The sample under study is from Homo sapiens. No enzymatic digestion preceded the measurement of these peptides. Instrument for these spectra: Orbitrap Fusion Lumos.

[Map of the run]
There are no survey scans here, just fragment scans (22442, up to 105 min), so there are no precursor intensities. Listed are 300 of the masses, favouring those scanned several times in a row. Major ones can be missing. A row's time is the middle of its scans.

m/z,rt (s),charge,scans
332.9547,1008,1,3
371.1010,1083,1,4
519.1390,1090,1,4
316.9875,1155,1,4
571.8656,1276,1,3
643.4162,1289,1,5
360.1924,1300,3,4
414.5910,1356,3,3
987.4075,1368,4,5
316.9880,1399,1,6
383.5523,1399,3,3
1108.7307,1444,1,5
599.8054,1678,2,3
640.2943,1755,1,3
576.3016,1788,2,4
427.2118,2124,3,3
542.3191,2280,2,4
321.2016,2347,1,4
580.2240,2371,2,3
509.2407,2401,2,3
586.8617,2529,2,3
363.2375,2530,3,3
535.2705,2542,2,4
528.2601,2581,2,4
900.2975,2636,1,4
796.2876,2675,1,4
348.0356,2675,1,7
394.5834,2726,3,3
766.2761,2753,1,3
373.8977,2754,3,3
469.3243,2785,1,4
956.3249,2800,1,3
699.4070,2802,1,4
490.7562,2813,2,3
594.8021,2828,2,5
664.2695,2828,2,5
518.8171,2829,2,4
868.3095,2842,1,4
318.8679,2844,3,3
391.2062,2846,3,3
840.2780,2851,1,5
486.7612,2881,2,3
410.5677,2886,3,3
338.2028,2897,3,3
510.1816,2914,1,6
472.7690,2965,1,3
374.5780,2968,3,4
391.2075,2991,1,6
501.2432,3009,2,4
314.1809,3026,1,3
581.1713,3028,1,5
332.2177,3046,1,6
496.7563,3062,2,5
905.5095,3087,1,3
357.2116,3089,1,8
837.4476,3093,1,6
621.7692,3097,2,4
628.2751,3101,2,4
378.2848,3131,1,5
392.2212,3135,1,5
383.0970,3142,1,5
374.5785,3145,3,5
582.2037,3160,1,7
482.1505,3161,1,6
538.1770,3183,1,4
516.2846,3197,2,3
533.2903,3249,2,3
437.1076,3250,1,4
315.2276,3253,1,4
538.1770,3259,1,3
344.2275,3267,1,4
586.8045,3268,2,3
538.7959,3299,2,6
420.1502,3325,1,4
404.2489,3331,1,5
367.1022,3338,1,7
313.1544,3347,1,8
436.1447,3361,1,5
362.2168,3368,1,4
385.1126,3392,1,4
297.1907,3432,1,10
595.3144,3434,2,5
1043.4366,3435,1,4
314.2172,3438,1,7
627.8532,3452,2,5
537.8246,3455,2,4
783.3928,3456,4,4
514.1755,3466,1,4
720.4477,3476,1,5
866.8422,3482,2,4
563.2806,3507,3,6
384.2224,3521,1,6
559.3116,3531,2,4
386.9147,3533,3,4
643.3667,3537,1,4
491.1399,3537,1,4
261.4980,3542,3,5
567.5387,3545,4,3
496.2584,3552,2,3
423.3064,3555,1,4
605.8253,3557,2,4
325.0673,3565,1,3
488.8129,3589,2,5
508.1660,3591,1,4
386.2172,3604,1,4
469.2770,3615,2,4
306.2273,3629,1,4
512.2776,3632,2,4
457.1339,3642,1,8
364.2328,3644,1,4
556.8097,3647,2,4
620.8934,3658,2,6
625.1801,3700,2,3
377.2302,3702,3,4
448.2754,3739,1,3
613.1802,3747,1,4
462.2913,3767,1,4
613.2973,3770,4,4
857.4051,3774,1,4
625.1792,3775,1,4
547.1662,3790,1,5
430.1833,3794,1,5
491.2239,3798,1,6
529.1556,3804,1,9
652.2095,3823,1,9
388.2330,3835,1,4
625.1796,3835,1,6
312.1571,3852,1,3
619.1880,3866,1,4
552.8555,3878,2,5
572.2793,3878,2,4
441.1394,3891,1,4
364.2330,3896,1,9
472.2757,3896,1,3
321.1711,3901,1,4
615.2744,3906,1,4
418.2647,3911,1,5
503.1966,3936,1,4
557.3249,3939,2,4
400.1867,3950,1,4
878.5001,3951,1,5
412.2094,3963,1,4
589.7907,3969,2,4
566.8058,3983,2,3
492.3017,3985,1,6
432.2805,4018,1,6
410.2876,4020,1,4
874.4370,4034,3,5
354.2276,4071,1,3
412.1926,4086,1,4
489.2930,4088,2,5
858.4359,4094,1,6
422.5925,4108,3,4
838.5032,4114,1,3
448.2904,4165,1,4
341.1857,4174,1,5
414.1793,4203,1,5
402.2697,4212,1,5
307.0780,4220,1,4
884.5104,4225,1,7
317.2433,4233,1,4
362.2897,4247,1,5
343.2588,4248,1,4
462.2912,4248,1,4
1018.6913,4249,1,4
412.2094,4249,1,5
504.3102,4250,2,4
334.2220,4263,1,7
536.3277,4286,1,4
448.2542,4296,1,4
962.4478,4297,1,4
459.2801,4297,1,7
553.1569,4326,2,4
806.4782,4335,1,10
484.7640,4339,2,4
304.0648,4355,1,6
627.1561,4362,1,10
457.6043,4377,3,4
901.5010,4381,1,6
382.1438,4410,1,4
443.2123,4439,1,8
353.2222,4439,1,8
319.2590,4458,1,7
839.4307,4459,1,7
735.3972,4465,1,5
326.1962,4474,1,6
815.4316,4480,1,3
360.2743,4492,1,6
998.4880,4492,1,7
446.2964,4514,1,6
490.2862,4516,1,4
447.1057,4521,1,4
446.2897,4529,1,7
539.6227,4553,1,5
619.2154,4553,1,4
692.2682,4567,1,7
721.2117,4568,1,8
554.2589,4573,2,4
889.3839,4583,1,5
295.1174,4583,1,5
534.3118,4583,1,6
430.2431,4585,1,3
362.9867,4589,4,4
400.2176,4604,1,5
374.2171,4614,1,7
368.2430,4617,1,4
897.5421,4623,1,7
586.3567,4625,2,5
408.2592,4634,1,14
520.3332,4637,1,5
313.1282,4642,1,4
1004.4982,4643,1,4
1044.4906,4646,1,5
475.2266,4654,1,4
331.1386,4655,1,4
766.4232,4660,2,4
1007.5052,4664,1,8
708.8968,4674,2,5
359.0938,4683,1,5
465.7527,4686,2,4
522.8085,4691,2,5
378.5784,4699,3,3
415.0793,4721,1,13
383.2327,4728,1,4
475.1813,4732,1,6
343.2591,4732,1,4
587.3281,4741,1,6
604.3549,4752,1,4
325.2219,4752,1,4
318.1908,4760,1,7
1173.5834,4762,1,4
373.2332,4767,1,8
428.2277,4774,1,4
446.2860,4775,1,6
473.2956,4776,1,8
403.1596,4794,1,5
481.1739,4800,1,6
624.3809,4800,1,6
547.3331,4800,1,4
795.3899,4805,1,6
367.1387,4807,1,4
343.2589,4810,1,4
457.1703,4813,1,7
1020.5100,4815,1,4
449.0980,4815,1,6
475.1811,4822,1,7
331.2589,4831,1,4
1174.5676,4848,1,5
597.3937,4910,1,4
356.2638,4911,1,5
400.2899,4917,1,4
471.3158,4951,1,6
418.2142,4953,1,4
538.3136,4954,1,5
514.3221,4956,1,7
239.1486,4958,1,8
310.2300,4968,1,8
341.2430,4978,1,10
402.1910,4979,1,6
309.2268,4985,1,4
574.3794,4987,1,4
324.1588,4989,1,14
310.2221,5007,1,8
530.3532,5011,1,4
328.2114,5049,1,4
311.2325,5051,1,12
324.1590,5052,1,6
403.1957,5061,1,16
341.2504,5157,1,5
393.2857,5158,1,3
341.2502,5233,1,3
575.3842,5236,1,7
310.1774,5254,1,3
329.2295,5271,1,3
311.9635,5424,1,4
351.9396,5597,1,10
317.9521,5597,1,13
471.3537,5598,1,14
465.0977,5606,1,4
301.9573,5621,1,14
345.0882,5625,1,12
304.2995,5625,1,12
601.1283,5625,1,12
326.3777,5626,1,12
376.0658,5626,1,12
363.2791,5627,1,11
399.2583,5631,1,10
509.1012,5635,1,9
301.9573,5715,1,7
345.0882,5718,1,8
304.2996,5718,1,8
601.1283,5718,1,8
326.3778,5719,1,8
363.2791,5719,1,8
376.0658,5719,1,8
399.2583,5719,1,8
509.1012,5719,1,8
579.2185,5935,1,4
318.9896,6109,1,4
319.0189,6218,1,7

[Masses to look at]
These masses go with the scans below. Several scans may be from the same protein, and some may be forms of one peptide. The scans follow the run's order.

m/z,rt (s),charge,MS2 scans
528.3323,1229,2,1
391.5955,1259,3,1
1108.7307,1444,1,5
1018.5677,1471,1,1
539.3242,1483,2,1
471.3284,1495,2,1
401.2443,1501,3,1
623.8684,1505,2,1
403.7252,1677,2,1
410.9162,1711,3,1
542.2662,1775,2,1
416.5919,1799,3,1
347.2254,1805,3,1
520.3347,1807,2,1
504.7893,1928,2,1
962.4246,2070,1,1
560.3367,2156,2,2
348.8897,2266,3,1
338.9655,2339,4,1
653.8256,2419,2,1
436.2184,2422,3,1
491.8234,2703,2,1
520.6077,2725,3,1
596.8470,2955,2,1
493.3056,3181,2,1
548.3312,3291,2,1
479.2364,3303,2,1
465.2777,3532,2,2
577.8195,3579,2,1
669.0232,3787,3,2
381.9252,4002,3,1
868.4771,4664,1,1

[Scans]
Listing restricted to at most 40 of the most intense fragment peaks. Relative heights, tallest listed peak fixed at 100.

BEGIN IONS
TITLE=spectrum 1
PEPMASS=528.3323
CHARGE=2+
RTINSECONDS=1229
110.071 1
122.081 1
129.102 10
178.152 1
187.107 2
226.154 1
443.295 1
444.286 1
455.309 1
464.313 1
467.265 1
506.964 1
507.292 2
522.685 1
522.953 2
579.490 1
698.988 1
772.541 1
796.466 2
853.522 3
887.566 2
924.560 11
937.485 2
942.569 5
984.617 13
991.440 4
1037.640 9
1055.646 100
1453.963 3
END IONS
Candidates, best first:
1) APDKKKQKL (high)
From: Structural maintenance of chromosomes protein 4 (SMC4, Q9NTJ3)
Identified fragments:
772.54,y6
887.57,y7 +D
444.29,y7^2
984.62,y8 +P
796.47,b7
924.56,b8 +K

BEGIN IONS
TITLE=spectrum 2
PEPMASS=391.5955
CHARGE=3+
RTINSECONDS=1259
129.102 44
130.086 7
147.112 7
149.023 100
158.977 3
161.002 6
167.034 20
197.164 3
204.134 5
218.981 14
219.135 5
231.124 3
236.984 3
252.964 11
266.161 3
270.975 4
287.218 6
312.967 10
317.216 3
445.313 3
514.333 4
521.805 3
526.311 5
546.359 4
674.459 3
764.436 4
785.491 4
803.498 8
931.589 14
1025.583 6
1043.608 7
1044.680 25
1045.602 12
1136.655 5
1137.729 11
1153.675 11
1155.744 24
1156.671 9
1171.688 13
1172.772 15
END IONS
Candidates, best first:
1) KLKEKTKIGK (high)
From: Chromodomain-helicase-DNA-binding protein 9 (CHD9, Q3L8U1)
Identified fragments:
147.11,y1 +K
204.13,y2 +G
317.22,y3 +I
445.31,y4 +K
546.36,y5 +T
674.46,y6 +K
803.50,y7 +E
931.59,y8 +K
1044.68,y9 +L
129.10,y1-H2O
130.09,y1-NH3
785.49,y7-H2O
514.33,y9-NH3^2
1172.77,prec

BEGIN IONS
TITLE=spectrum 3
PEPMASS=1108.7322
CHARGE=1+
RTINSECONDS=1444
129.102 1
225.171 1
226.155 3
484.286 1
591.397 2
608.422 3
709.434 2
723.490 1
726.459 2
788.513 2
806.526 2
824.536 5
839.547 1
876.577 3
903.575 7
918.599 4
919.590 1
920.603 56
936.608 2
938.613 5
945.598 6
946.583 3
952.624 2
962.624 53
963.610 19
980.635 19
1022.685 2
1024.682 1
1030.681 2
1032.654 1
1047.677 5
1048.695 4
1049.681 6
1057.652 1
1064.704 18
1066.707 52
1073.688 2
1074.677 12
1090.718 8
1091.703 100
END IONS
Candidates, best first:
1) RILPKPTRK (high)
From: Small ribosomal subunit protein eS7 (RPS7, P62081)
Identified fragments:
726.46,y6
839.55,y7 +L
952.62,y8 +I
608.42,b5
806.53,b7 +PT
962.62,b8 +R
129.10,y1-H2O
484.29,y4-NH3
709.43,y6-NH3
591.40,b5-NH3
788.51,b7-H2O
945.60,b8-NH3
1090.72,prec-H2O
1091.70,prec-NH3
226.16,internal PK

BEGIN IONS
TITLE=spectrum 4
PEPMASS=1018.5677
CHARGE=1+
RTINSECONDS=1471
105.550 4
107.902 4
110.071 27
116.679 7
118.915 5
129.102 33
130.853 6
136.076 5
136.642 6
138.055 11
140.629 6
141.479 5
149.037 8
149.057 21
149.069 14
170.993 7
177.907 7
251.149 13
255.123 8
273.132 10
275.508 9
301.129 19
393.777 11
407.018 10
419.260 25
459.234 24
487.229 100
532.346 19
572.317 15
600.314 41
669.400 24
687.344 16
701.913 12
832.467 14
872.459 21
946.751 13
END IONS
Candidates, best first:
1) SVYHISGKK (high)
From: Structural maintenance of chromosomes protein 4 (SMC4, Q9NTJ3)
Identified fragments:
419.26,y4
532.35,y5 +I
669.40,y6 +H
832.47,y7 +Y
487.23,b4
600.31,b5 +I
687.34,b6 +S
872.46,b8 +GK
129.10,y1-H2O
459.23,a4
572.32,a5
251.15,internal HI
273.13,internal YH-CO
301.13,internal YH
110.07,imm(H)
136.08,imm(Y)

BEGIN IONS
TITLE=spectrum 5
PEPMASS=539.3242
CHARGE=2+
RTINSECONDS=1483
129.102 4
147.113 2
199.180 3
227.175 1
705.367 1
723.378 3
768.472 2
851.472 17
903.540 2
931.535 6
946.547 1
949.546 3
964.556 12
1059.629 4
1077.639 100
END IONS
Candidates, best first:
1) ILKERGAYK (high)
From: Phosphoribosyl pyrophosphate synthase-associated protein 1 (PRPSAP1, Q14558)
Identified fragments:
147.11,y1 +K
723.38,y6
851.47,y7 +K
964.56,y8 +L
227.18,b2 +IL
768.47,b7
931.54,b8 +Y
129.10,y1-H2O
705.37,y6-H2O
946.55,y8-H2O
199.18,a2
903.54,a8
1077.64,prec

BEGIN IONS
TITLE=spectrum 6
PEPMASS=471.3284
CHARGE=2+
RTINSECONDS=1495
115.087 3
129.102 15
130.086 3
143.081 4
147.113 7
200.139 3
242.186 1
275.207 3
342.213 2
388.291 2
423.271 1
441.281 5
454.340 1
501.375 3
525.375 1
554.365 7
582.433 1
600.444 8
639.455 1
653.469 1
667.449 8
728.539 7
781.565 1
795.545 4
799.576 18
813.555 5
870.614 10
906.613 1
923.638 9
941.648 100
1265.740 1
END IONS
Candidates, best first:
1) AAAKVILKK (high)
From: Centromere protein W (CENPW, Q5EE01)
Identified fragments:
147.11,y1 +K
275.21,y2 +K
388.29,y3 +L
501.38,y4 +I
600.44,y5 +V
728.54,y6 +K
799.58,y7 +A
870.61,y8 +A
143.08,b2 +AA
342.21,b4 +AK
441.28,b5 +V
554.37,b6 +I
667.45,b7 +L
795.55,b8 +K
129.10,y1-H2O
130.09,y1-NH3
423.27,b5-H2O
115.09,a2
639.46,a7
941.65,prec
200.14,internal AK
242.19,internal LK
454.34,internal KVIL

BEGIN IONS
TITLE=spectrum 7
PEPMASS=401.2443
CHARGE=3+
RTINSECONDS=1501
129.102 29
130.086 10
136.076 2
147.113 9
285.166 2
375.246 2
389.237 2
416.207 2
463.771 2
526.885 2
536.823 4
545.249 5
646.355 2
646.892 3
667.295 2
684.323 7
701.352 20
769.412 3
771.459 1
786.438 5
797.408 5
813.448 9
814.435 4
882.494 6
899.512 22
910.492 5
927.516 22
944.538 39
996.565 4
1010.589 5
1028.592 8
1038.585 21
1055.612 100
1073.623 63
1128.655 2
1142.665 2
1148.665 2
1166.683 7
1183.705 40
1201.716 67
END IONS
Candidates, best first:
1) RQMERILKK (high)
From: Protein FAM32A (FAM32A, Q9Y421)
Identified fragments:
147.11,y1 +K
285.17,b2 +RQ
416.21,b3 +M
545.25,b4 +E
701.35,b5 +R
814.44,b6 +I
927.52,b7 +L
1055.61,b8 +K
129.10,y1-H2O
130.09,y1-NH3
1028.59,y8-NH3
684.32,b5-NH3
797.41,b6-NH3
910.49,b7-NH3
1038.59,b8-NH3
786.44,a6
1201.72,prec

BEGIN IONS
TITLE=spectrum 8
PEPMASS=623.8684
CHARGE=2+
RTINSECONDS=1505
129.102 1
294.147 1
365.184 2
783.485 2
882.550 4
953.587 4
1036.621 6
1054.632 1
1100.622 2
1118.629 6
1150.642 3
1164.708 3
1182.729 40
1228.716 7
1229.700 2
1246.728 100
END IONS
Candidates, best first:
1) AVRTLNKVAM[+15.9949]K (fairly high)
From: Coatomer subunit gamma-1 (COPG1, Q9Y678) (or a close relative)
Identified fragments:
294.15,y2 +M[+15.9949]K
365.18,y3 +A
783.49,b7
882.55,b8 +V
953.59,b9 +A
1100.62,b10 +M[+15.9949]
129.10,y1-H2O
1036.62,b10-CH4SO
1246.73,prec

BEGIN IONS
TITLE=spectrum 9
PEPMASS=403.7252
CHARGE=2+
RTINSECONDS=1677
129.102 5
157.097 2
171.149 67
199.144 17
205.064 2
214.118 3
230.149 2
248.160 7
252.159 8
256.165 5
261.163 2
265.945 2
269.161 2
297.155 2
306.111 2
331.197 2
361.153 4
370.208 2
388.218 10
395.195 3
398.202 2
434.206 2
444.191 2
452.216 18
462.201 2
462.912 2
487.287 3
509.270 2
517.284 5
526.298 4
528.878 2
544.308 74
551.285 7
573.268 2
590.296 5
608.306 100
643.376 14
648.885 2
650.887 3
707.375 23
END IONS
Candidates, best first:
1) VVGVGM[+15.9949]TK (high)
From: Sterol carrier protein 2 (SCP2, P22307)
Identified fragments:
248.16,y2 +TK
395.20,y3 +M[+15.9949]
452.22,y4 +G
551.29,y5 +V
608.31,y6 +G
707.38,y7 +V
199.14,b2 +VV
256.17,b3 +G
129.10,y1-H2O
230.15,y2-H2O
331.20,y3-CH4SO
388.22,y4-CH4SO
434.21,y4-H2O
487.29,y5-CH4SO
544.31,y6-CH4SO
590.30,y6-H2O
643.38,y7-CH4SO
171.15,a2
157.10,internal VG
205.06,internal GM[+15.9949]
214.12,internal GVG
306.11,internal GM[+15.9949]T
361.15,internal GVGM[+15.9949]

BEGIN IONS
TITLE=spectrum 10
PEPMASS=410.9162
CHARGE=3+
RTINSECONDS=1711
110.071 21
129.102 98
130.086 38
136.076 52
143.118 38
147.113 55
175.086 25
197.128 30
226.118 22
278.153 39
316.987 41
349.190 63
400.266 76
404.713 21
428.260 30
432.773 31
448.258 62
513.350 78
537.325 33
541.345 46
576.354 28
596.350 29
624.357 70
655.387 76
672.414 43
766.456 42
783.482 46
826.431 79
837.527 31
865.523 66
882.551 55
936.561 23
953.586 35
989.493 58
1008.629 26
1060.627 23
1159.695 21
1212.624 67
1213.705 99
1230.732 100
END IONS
Compared with scan 8, the neutral mass is about 16.00 Da lighter. The peaks in common include that scan's b7, b8 and b9. Shifted by that mass: that scan's y2 to 278.15, y3 to 349.19.
Candidates, best first:
1) AVRTLNKVAMK (high)
From: Coatomer subunit gamma-1 (COPG1, Q9Y678) (or a close relative)
Identified fragments:
147.11,y1 +K
278.15,y2 +M
349.19,y3 +A
448.26,y4 +V
576.35,y5 +K
1060.63,y9
1159.70,y10 +V
428.26,b4
541.35,b5 +L
655.39,b6 +N
783.48,b7 +K
882.55,b8 +V
953.59,b9 +A
129.10,y1-H2O
130.09,y1-NH3
766.46,b7-NH3
865.52,b8-NH3
432.77,b8-H2O^2
936.56,b9-NH3
143.12,a2
400.27,a4
513.35,a5
1230.73,prec

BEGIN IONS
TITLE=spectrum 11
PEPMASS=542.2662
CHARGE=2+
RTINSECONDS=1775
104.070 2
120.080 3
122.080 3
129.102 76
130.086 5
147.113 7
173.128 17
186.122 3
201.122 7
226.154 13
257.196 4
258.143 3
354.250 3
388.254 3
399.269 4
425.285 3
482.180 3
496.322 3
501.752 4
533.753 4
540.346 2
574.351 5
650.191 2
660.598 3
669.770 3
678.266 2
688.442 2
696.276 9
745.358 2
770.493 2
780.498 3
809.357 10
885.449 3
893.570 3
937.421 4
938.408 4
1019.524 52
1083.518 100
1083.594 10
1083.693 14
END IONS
Candidates, best first:
1) [-17.0265]-QM[+15.9949]NHSVLQK (fairly high)
From: Dehydrodolichyl diphosphate synthase complex subunit DHDDS (DHDDS, Q86SQ9)
Identified fragments:
147.11,y1 +K
388.25,y3 +LQ
574.35,y5 +SV
696.28,b6
809.36,b7 +L
937.42,b8 +Q
129.10,y1-H2O
130.09,y1-NH3
258.14,y2-NH3
678.27,b6-H2O
745.36,b7-CH4SO
533.75,prec-NH3^2
1083.52,prec

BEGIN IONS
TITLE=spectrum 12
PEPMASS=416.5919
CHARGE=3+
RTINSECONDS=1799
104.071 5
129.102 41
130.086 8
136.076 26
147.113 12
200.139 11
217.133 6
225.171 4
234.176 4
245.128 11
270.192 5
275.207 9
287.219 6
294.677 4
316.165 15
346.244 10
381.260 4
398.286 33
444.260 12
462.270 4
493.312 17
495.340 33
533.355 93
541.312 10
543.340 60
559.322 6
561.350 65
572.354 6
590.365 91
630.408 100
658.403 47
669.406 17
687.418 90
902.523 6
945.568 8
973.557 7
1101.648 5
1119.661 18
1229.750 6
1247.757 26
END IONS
Candidates, best first:
1) RLKYPPFAKK (high)
From: 3'-5' exoribonuclease 1 (ERI1, Q8IV48)
Identified fragments:
147.11,y1 +K
275.21,y2 +K
346.24,y3 +A
493.31,y4 +F
590.37,y5 +P
687.42,y6 +P
270.19,b2 +RL
398.29,b3 +K
561.35,b4 +Y
658.40,b5 +P
902.52,b7 +PF
973.56,b8 +A
1101.65,b9 +K
129.10,y1-H2O
130.09,y1-NH3
381.26,b3-NH3
543.34,b4-H2O
533.36,a4
630.41,a5
945.57,a8
1247.76,prec
200.14,internal AK
217.13,internal PF-CO
245.13,internal PF
316.17,internal PFA
444.26,internal PFAK
541.31,internal PPFAK
136.08,imm(Y)

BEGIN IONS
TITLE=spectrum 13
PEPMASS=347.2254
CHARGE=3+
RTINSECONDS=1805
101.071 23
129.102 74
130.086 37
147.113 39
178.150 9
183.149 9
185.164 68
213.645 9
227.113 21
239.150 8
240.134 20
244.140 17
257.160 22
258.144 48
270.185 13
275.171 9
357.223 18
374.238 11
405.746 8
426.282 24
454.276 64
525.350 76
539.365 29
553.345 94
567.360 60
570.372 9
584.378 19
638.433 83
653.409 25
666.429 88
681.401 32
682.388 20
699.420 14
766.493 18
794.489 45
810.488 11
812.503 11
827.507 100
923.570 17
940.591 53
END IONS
Candidates, best first:
1) VISRPIVQK (high)
From: Uncharacterized protein KIAA1958 (KIAA1958, Q8N8K9)
Identified fragments:
147.11,y1 +K
275.17,y2 +Q
374.24,y3 +V
584.38,y5 +PI
827.51,y7 +SR
940.59,y8 +I
553.35,b5
666.43,b6 +I
129.10,y1-H2O
130.09,y1-NH3
257.16,y2-H2O
258.14,y2-NH3
810.49,y7-NH3
405.75,y7-NH3^2
923.57,y8-NH3
185.16,a2
525.35,a5
638.43,a6
244.14,internal SR
357.22,internal ISR
454.28,internal ISRP
101.07,imm(Q)

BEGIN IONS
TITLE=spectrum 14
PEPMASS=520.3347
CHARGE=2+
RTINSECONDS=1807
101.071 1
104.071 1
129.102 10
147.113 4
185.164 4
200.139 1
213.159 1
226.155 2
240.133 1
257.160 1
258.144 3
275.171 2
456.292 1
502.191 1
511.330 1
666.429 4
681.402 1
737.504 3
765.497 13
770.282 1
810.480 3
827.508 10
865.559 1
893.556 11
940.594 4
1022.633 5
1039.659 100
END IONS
Same neutral mass as scan 13, at another charge and at about the same time. Recurring here: that scan's b6, y1, y2, y7 and y8.
Candidates, best first:
1) VISRPIVQK (high)
From: Uncharacterized protein KIAA1958 (KIAA1958, Q8N8K9)
Identified fragments:
147.11,y1 +K
275.17,y2 +Q
827.51,y7
940.59,y8 +I
213.16,b2 +VI
456.29,b4 +SR
666.43,b6 +PI
765.50,b7 +V
893.56,b8 +Q
129.10,y1-H2O
257.16,y2-H2O
258.14,y2-NH3
810.48,y7-NH3
185.16,a2
737.50,a7
865.56,a8
511.33,prec-H2O^2
1039.66,prec
101.07,imm(Q)

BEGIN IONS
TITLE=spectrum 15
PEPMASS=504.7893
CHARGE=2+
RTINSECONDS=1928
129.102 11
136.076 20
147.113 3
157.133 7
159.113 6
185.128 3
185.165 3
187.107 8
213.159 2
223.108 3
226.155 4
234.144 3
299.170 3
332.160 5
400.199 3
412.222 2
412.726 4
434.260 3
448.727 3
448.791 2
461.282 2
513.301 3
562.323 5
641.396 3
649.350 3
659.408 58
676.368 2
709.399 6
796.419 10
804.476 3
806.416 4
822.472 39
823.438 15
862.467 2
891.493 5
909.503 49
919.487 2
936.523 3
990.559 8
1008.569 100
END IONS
Candidates, best first:
1) VSYPKSLSK (high)
From: Protein kinase C alpha type (PRKCA, P17252)
Identified fragments:
147.11,y1 +K
234.14,y2 +S
434.26,y4 +SL
659.41,y6 +PK
822.47,y7 +Y
909.50,y8 +S
187.11,b2 +VS
862.47,b8
129.10,y1-H2O
641.40,y6-H2O
891.49,y8-H2O
332.16,b3-H2O
159.11,a2
1008.57,prec
226.16,internal PK
513.30,internal PKSLS
136.08,imm(Y)

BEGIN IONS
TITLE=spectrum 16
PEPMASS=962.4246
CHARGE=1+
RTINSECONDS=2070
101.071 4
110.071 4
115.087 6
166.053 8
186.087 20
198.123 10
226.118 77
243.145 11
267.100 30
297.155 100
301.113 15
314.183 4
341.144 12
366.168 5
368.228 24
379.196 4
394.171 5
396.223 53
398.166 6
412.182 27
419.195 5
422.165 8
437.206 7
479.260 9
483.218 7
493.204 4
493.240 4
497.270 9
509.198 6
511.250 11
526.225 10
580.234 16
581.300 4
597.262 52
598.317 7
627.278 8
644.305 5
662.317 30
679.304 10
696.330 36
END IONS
Candidates, best first:
1) NADPQAVTM[+15.9949] (high)
From: Melanoma-associated antigen D2 (MAGED2, Q9UNF1)
Identified fragments:
166.05,y1 +M[+15.9949]
267.10,y2 +T
366.17,y3 +V
437.21,y4 +A
662.32,y6 +PQ
186.09,b2 +NA
301.11,b3 +D
398.17,b4 +P
526.23,b5 +Q
597.26,b6 +A
696.33,b7 +V
419.20,y4-H2O
598.32,y6-CH4SO
644.31,y6-H2O
509.20,b5-NH3
580.23,b6-NH3
679.30,b7-NH3
297.16,internal PQA
341.14,internal DPQ
396.22,internal PQAV
412.18,internal ADPQ
497.27,internal PQAVT
101.07,imm(Q)

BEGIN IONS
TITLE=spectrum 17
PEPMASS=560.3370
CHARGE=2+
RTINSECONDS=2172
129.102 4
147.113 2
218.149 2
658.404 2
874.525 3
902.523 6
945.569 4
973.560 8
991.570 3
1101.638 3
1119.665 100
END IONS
Against scan 12, the neutral mass is about 128.09 Da lighter. Shared peaks include scan 12's b5, b7, b8 and y1. Moved by the same mass: that scan's y3 to 218.15 (y2 here).
Candidates, best first:
1) RLKYPPFAK (fairly high)
From: 3'-5' exoribonuclease 1 (ERI1, Q8IV48)
Identified fragments:
147.11,y1 +K
218.15,y2 +A
658.40,b5
902.52,b7 +PF
973.56,b8 +A
129.10,y1-H2O
874.53,a7
945.57,a8
1119.67,prec

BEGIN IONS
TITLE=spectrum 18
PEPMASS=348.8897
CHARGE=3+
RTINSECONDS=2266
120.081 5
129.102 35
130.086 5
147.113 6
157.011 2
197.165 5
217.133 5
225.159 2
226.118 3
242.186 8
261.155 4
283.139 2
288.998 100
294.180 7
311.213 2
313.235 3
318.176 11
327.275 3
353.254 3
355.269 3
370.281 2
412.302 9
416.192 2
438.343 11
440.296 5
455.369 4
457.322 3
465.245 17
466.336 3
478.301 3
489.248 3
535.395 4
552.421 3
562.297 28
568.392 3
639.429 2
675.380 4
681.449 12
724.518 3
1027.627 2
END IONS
Candidates, best first:
1) KLKIPFGNK (high)
From: Testis-expressed protein 30 (TEX30, Q5JUR7)
Identified fragments:
147.11,y1 +K
261.16,y2 +N
318.18,y3 +G
465.25,y4 +F
562.30,y5 +P
675.38,y6 +I
242.19,b2 +KL
370.28,b3 +K
129.10,y1-H2O
130.09,y1-NH3
225.16,b2-NH3
353.25,b3-NH3
466.34,b4-NH3
355.27,internal LKI
416.19,internal PFGN
120.08,imm(F)

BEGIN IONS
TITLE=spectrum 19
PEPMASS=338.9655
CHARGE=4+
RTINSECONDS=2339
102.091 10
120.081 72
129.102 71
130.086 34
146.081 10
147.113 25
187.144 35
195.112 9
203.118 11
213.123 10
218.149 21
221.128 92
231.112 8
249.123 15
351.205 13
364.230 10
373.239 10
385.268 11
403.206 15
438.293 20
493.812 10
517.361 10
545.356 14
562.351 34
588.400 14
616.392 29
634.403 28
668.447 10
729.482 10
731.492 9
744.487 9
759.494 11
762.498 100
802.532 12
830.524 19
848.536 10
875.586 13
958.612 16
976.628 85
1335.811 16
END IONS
Candidates, best first:
1) KTFTIKRFLAK (high)
From: Ribosomal protein eL39-like 2 (RPL39L, Q96EH5)
Identified fragments:
147.11,y1 +K
218.15,y2 +A
634.40,y5 +RFL
762.50,y6 +K
875.59,y7 +I
438.29,y7^2
976.63,y8 +T
562.35,y9^2 +F
129.10,y1-H2O
130.09,y1-NH3
373.24,y6-NH3^2
958.61,y8-H2O
213.12,b2-NH3
221.13,internal TF-CO
231.11,internal TF-H2O
249.12,internal TF
545.36,internal IKRF
120.08,imm(F)

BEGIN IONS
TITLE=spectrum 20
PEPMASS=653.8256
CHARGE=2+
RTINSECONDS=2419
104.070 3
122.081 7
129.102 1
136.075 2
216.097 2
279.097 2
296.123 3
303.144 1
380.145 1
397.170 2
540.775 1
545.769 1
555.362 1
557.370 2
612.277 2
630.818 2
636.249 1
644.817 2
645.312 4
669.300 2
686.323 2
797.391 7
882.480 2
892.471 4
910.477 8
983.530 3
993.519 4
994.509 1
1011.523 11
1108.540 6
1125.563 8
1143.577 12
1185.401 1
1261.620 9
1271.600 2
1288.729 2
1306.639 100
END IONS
Candidates, best first:
1) YRYEGKITNY (high)
From: V(D)J recombination-activating protein 1 (RAG1, P15918)
Identified fragments:
296.12,y2 +NY
397.17,y3 +T
1143.58,y9
612.28,b4
669.30,b5 +G
797.39,b6 +K
910.48,b7 +I
1011.52,b8 +T
1125.56,b9 +N
279.10,y2-NH3
380.15,y3-NH3
303.14,b2-NH3
892.47,b7-H2O
993.52,b8-H2O
1108.54,b9-NH3
882.48,a7
983.53,a8
644.82,prec-H2O^2
645.31,prec-NH3^2
1306.64,prec
136.08,imm(Y)

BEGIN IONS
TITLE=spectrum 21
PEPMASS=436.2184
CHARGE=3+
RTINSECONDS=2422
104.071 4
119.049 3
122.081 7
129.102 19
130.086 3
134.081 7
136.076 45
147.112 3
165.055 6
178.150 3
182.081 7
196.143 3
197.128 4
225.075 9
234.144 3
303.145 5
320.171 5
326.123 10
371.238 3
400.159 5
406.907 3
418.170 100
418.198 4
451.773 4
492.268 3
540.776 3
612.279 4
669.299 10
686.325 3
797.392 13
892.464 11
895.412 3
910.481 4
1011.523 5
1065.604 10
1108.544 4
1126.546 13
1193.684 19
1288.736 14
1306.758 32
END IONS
Same neutral mass as scan 20, in a different charge state and at about the same time. The peaks in common include scan 20's b4, b5, b6, b7 and b8.
Candidates, best first:
1) YRYEGKITNY (high)
From: V(D)J recombination-activating protein 1 (RAG1, P15918)
Identified fragments:
182.08,y1 +Y
320.17,b2 +YR
612.28,b4 +YE
669.30,b5 +G
797.39,b6 +K
910.48,b7 +I
1011.52,b8 +T
1126.55,y9-NH3
303.15,b2-NH3
892.46,b7-H2O
1108.54,b9-NH3
136.08,imm(Y)

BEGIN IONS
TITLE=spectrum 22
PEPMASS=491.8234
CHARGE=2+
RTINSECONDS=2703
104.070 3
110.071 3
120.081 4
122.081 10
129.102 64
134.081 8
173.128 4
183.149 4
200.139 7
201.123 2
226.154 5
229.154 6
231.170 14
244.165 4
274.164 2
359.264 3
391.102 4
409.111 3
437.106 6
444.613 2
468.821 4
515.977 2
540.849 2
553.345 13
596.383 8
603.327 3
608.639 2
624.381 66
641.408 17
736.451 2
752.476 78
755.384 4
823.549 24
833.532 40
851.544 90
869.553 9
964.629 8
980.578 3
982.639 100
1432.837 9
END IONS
Candidates, best first:
1) RPVSLAKVL (high)
From: Chromobox protein homolog 2 (CBX2, Q14781)
Identified fragments:
231.17,y2 +VL
359.26,y3 +K
553.35,b5
624.38,b6 +A
752.48,b7 +K
851.54,b8 +V
833.53,b8-H2O
596.38,a6
823.55,a8
982.64,prec
173.13,internal SL-CO
200.14,internal AK
201.12,internal SL

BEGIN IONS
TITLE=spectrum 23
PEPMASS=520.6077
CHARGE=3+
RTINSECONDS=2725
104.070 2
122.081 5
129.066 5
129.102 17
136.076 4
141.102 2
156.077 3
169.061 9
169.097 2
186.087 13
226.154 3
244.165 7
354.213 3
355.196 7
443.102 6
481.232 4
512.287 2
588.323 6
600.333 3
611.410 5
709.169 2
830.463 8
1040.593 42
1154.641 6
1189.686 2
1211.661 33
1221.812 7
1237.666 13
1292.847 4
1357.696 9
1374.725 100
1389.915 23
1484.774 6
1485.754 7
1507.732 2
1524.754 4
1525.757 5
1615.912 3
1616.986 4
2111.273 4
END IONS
Candidates, best first:
1) GQYGNPLNKYIRH (high)
From: Disintegrin and metalloproteinase domain-containing protein 10 (ADAM10, O14672)
Identified fragments:
156.08,y1 +H
588.32,y4 +YIR
830.46,y6 +NK
1040.59,y8 +PL
1154.64,y9 +N
1211.66,y10 +G
1374.73,y11 +Y
186.09,b2 +GQ
512.29,y8-NH3^2
1357.70,y11-NH3
1485.75,y12-NH3
169.06,b2-NH3
136.08,imm(Y)

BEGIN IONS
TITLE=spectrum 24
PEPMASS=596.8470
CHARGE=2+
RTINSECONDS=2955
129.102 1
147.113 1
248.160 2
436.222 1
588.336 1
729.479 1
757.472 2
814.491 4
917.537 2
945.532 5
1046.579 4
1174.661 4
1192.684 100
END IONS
Candidates, best first:
1) RVFVVGVGMTK (fairly high)
From: Sterol carrier protein 2 (SCP2, P22307)
Identified fragments:
147.11,y1 +K
248.16,y2 +T
436.22,y4 +GM
757.47,b7
814.49,b8 +G
945.53,b9 +M
1046.58,b10 +T
129.10,y1-H2O
729.48,a7
917.54,a9
588.34,prec-NH3^2
1192.68,prec

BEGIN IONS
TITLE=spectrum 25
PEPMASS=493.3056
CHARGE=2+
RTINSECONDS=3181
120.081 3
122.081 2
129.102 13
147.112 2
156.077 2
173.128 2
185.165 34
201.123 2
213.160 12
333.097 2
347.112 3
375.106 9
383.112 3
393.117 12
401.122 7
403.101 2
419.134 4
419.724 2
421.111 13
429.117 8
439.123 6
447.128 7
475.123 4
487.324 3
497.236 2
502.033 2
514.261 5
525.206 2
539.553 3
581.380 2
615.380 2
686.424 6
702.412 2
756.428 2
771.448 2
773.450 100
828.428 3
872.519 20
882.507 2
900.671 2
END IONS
Candidates, best first:
1) IVSAQNLLK (high)
From: LINE-1 retrotransposable element ORF2 protein (O00370)
Identified fragments:
147.11,y1 +K
487.32,y4 +NLL
615.38,y5 +Q
686.42,y6 +A
773.45,y7 +S
872.52,y8 +V
213.16,b2 +IV
129.10,y1-H2O
756.43,y7-NH3
185.17,a2

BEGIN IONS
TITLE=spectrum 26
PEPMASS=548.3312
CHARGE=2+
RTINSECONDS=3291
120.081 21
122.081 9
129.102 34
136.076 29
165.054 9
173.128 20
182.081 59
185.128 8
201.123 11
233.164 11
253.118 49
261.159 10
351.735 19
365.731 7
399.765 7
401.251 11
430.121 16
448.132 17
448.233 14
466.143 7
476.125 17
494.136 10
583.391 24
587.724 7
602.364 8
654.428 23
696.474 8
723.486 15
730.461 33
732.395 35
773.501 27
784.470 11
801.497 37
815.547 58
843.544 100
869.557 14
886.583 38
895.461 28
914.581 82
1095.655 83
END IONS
Candidates, best first:
1) KLKNVFLAY (high)
From: Galactosylgalactosylxylosylprotein 3-beta-glucuronosyltransferase 3 (B3GAT3, O94766)
Identified fragments:
182.08,y1 +Y
253.12,y2 +A
583.39,b5
730.46,b6 +F
365.73,b6^2
843.54,b7 +L
914.58,b8 +A
815.55,a7
886.58,a8
1095.66,prec
120.08,imm(F)
136.08,imm(Y)

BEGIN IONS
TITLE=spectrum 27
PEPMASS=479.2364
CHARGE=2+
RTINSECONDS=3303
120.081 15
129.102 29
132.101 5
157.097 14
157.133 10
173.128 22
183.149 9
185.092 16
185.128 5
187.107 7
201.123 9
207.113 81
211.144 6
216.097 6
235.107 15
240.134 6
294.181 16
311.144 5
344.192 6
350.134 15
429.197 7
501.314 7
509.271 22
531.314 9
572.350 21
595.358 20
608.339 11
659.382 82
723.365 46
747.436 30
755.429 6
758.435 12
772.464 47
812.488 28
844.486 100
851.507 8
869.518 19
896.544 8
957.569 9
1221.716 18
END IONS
Candidates, best first:
1) SFDVSQKF (fairly high)
From: Centriolar and ciliogenesis-associated protein HYLS1 (HYLS1, Q96M11)
Identified fragments:
294.18,y2 +KF
509.27,y4 +SQ
608.34,y5 +V
723.37,y6 +D
235.11,b2 +SF
350.13,b3 +D
207.11,a2
344.19,internal SQK
120.08,imm(F)

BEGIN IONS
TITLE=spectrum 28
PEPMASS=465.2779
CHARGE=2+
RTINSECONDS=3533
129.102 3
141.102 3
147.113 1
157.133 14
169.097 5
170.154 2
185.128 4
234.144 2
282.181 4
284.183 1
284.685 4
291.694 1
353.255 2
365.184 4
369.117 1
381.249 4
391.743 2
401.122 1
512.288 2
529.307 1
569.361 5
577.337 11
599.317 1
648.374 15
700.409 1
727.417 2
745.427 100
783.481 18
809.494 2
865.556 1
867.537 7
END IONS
Candidates, best first:
1) ALPALVMSK (high)
From: Large ribosomal subunit protein uL4 (RPL4, P36578)
Identified fragments:
147.11,y1 +K
234.14,y2 +S
365.18,y3 +M
577.34,y5 +LV
648.37,y6 +A
745.43,y7 +P
185.13,b2 +AL
282.18,b3 +P
129.10,y1-H2O
727.42,y7-H2O
157.13,a2
141.10,internal PA-CO
169.10,internal PA
381.25,internal PALV
512.29,internal PALVM
599.32,internal PALVMS

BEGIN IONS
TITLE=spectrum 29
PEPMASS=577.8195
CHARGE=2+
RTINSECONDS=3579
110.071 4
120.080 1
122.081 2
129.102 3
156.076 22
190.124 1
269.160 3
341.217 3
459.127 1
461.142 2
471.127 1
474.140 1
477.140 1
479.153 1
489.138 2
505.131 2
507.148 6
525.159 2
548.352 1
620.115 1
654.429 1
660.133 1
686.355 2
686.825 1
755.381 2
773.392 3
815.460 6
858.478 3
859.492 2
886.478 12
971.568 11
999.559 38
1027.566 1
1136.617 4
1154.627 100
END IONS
Candidates, best first: unknown

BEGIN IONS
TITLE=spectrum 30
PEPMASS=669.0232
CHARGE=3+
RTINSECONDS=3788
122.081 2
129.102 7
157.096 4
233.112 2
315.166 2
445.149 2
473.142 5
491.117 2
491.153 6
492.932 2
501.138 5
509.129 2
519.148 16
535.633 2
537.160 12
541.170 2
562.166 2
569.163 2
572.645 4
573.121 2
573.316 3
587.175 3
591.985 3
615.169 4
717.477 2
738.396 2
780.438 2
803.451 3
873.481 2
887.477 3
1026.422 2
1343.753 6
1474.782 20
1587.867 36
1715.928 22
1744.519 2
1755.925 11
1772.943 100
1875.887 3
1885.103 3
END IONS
Candidates, best first:
1) AKDVKFGADARALMLQGVD (fairly high)
From: 60 kDa heat shock protein, mitochondrial (HSPD1, P10809)
Identified fragments:
233.11,y2 +VD
315.17,b3 +AKD
1343.75,b13
1474.78,b14 +M
1587.87,b15 +L
1715.93,b16 +Q
1772.94,b17 +G
1755.93,b17-NH3
129.10,internal GV-CO
157.10,internal GV

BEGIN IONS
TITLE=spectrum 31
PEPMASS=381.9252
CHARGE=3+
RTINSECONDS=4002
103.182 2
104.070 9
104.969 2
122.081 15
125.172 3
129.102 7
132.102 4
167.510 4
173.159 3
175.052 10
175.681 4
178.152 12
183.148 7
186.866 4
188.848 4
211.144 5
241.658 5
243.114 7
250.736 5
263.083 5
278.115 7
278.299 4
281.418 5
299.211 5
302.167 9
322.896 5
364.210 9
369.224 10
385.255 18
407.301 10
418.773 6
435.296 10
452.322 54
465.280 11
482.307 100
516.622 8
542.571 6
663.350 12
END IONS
Candidates, best first:
1) KLPLPLPPRL (fairly high)
From: Hematopoietic SH2 domain-containing protein (HSH2D, Q96JZ2)
Identified fragments:
132.10,y1 +L
385.26,y3 +PR
482.31,y4 +P
241.66,y4^2
452.32,b4
465.28,y4-NH3
435.30,b4-NH3
183.15,internal LP-CO
211.14,internal LP

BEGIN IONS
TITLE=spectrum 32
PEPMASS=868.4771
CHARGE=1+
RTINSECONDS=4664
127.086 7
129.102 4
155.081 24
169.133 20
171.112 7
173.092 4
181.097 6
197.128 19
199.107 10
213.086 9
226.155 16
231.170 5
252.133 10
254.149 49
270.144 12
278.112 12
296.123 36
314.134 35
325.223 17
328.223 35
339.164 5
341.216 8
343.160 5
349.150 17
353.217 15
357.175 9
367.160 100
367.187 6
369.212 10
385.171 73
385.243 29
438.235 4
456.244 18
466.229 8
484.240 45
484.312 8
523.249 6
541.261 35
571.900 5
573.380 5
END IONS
Candidates, best first:
1) DPTAVGPVL (high)
From: Peroxisome proliferator-activated receptor gamma coactivator-related protein 1 (PPRC1, Q5VV67)
Identified fragments:
231.17,y2 +VL
328.22,y3 +P
385.24,y4 +G
484.31,y5 +V
213.09,b2 +DP
314.13,b3 +T
385.17,b4 +A
484.24,b5 +V
541.26,b6 +G
367.16,b4-H2O
466.23,b5-H2O
523.25,b6-H2O
357.18,a4
456.24,a5
127.09,internal GP-CO
155.08,internal GP
169.13,internal PV-CO
171.11,internal AV
173.09,internal TA
181.10,internal PT-H2O
197.13,internal PV
199.11,internal PT
252.13,internal PTA-H2O
254.15,internal VGP
270.14,internal PTA
353.22,internal VGPV
369.21,internal PTAV

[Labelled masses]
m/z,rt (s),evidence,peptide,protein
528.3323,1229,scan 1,APDKKKQKL,SMC4
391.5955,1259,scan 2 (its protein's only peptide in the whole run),KLKEKTKIGK,CHD9 (rests on one peptide)
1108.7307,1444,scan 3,RILPKPTRK,RPS7
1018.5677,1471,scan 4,SVYHISGKK,SMC4
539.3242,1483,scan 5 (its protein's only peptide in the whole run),ILKERGAYK,PRPSAP1 (rests on one peptide)
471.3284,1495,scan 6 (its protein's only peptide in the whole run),AAAKVILKK,CENPW (rests on one peptide)
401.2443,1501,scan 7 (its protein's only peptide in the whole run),RQMERILKK,FAM32A (rests on one peptide)
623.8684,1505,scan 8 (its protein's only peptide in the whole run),AVRTLNKVAM[+15.9949]K,COPG1 (or a close relative) (rests on one peptide)
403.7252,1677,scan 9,VVGVGM[+15.9949]TK,SCP2
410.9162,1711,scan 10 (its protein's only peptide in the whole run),AVRTLNKVAMK,COPG1 (or a close relative) (rests on one peptide)
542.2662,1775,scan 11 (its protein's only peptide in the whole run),[-17.0265]-QM[+15.9949]NHSVLQK,DHDDS (rests on one peptide)
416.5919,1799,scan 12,RLKYPPFAKK,ERI1
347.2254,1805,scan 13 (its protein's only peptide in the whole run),VISRPIVQK,KIAA1958 (rests on one peptide)
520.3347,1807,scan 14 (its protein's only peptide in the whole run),VISRPIVQK,KIAA1958 (rests on one peptide)
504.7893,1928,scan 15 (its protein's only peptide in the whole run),VSYPKSLSK,PRKCA (rests on one peptide)
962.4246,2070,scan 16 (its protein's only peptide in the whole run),NADPQAVTM[+15.9949],MAGED2 (rests on one peptide)
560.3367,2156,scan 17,RLKYPPFAK,ERI1
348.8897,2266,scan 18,KLKIPFGNK,TEX30
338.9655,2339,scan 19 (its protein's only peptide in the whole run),KTFTIKRFLAK,RPL39L (rests on one peptide)
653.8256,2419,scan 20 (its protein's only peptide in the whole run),YRYEGKITNY,RAG1 (rests on one peptide)
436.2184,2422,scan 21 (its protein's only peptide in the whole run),YRYEGKITNY,RAG1 (rests on one peptide)
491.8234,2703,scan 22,RPVSLAKVL,CBX2
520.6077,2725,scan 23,GQYGNPLNKYIRH,ADAM10
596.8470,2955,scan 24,RVFVVGVGMTK,SCP2
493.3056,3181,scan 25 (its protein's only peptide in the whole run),IVSAQNLLK,LINE-1 retrotransposable element ORF2 protein (O00370) (rests on one peptide)
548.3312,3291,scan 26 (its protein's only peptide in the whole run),KLKNVFLAY,B3GAT3 (rests on one peptide)
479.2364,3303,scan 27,SFDVSQKF,HYLS1
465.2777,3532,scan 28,ALPALVMSK,RPL4
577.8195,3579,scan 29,unknown,-
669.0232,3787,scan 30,AKDVKFGADARALMLQGVD,HSPD1
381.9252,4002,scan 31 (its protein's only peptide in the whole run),KLPLPLPPRL,HSH2D (rests on one peptide)
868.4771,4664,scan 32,DPTAVGPVL,PPRC1

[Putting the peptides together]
- Scans 1 and 4: 2 peptides of Structural maintenance of chromosomes protein 4 (SMC4, Q9NTJ3). These scans cover residues 195-203 and 850-858 of its 1288 residues.
- Scans 9 and 24: 2 peptides of Sterol carrier protein 2 (SCP2, P22307). These scans cover residues 13-23 of its 547 residues.
- Scans 12 and 17: 2 peptides of 3'-5' exoribonuclease 1 (ERI1, Q8IV48). These scans cover residues 247-256 of its 349 residues.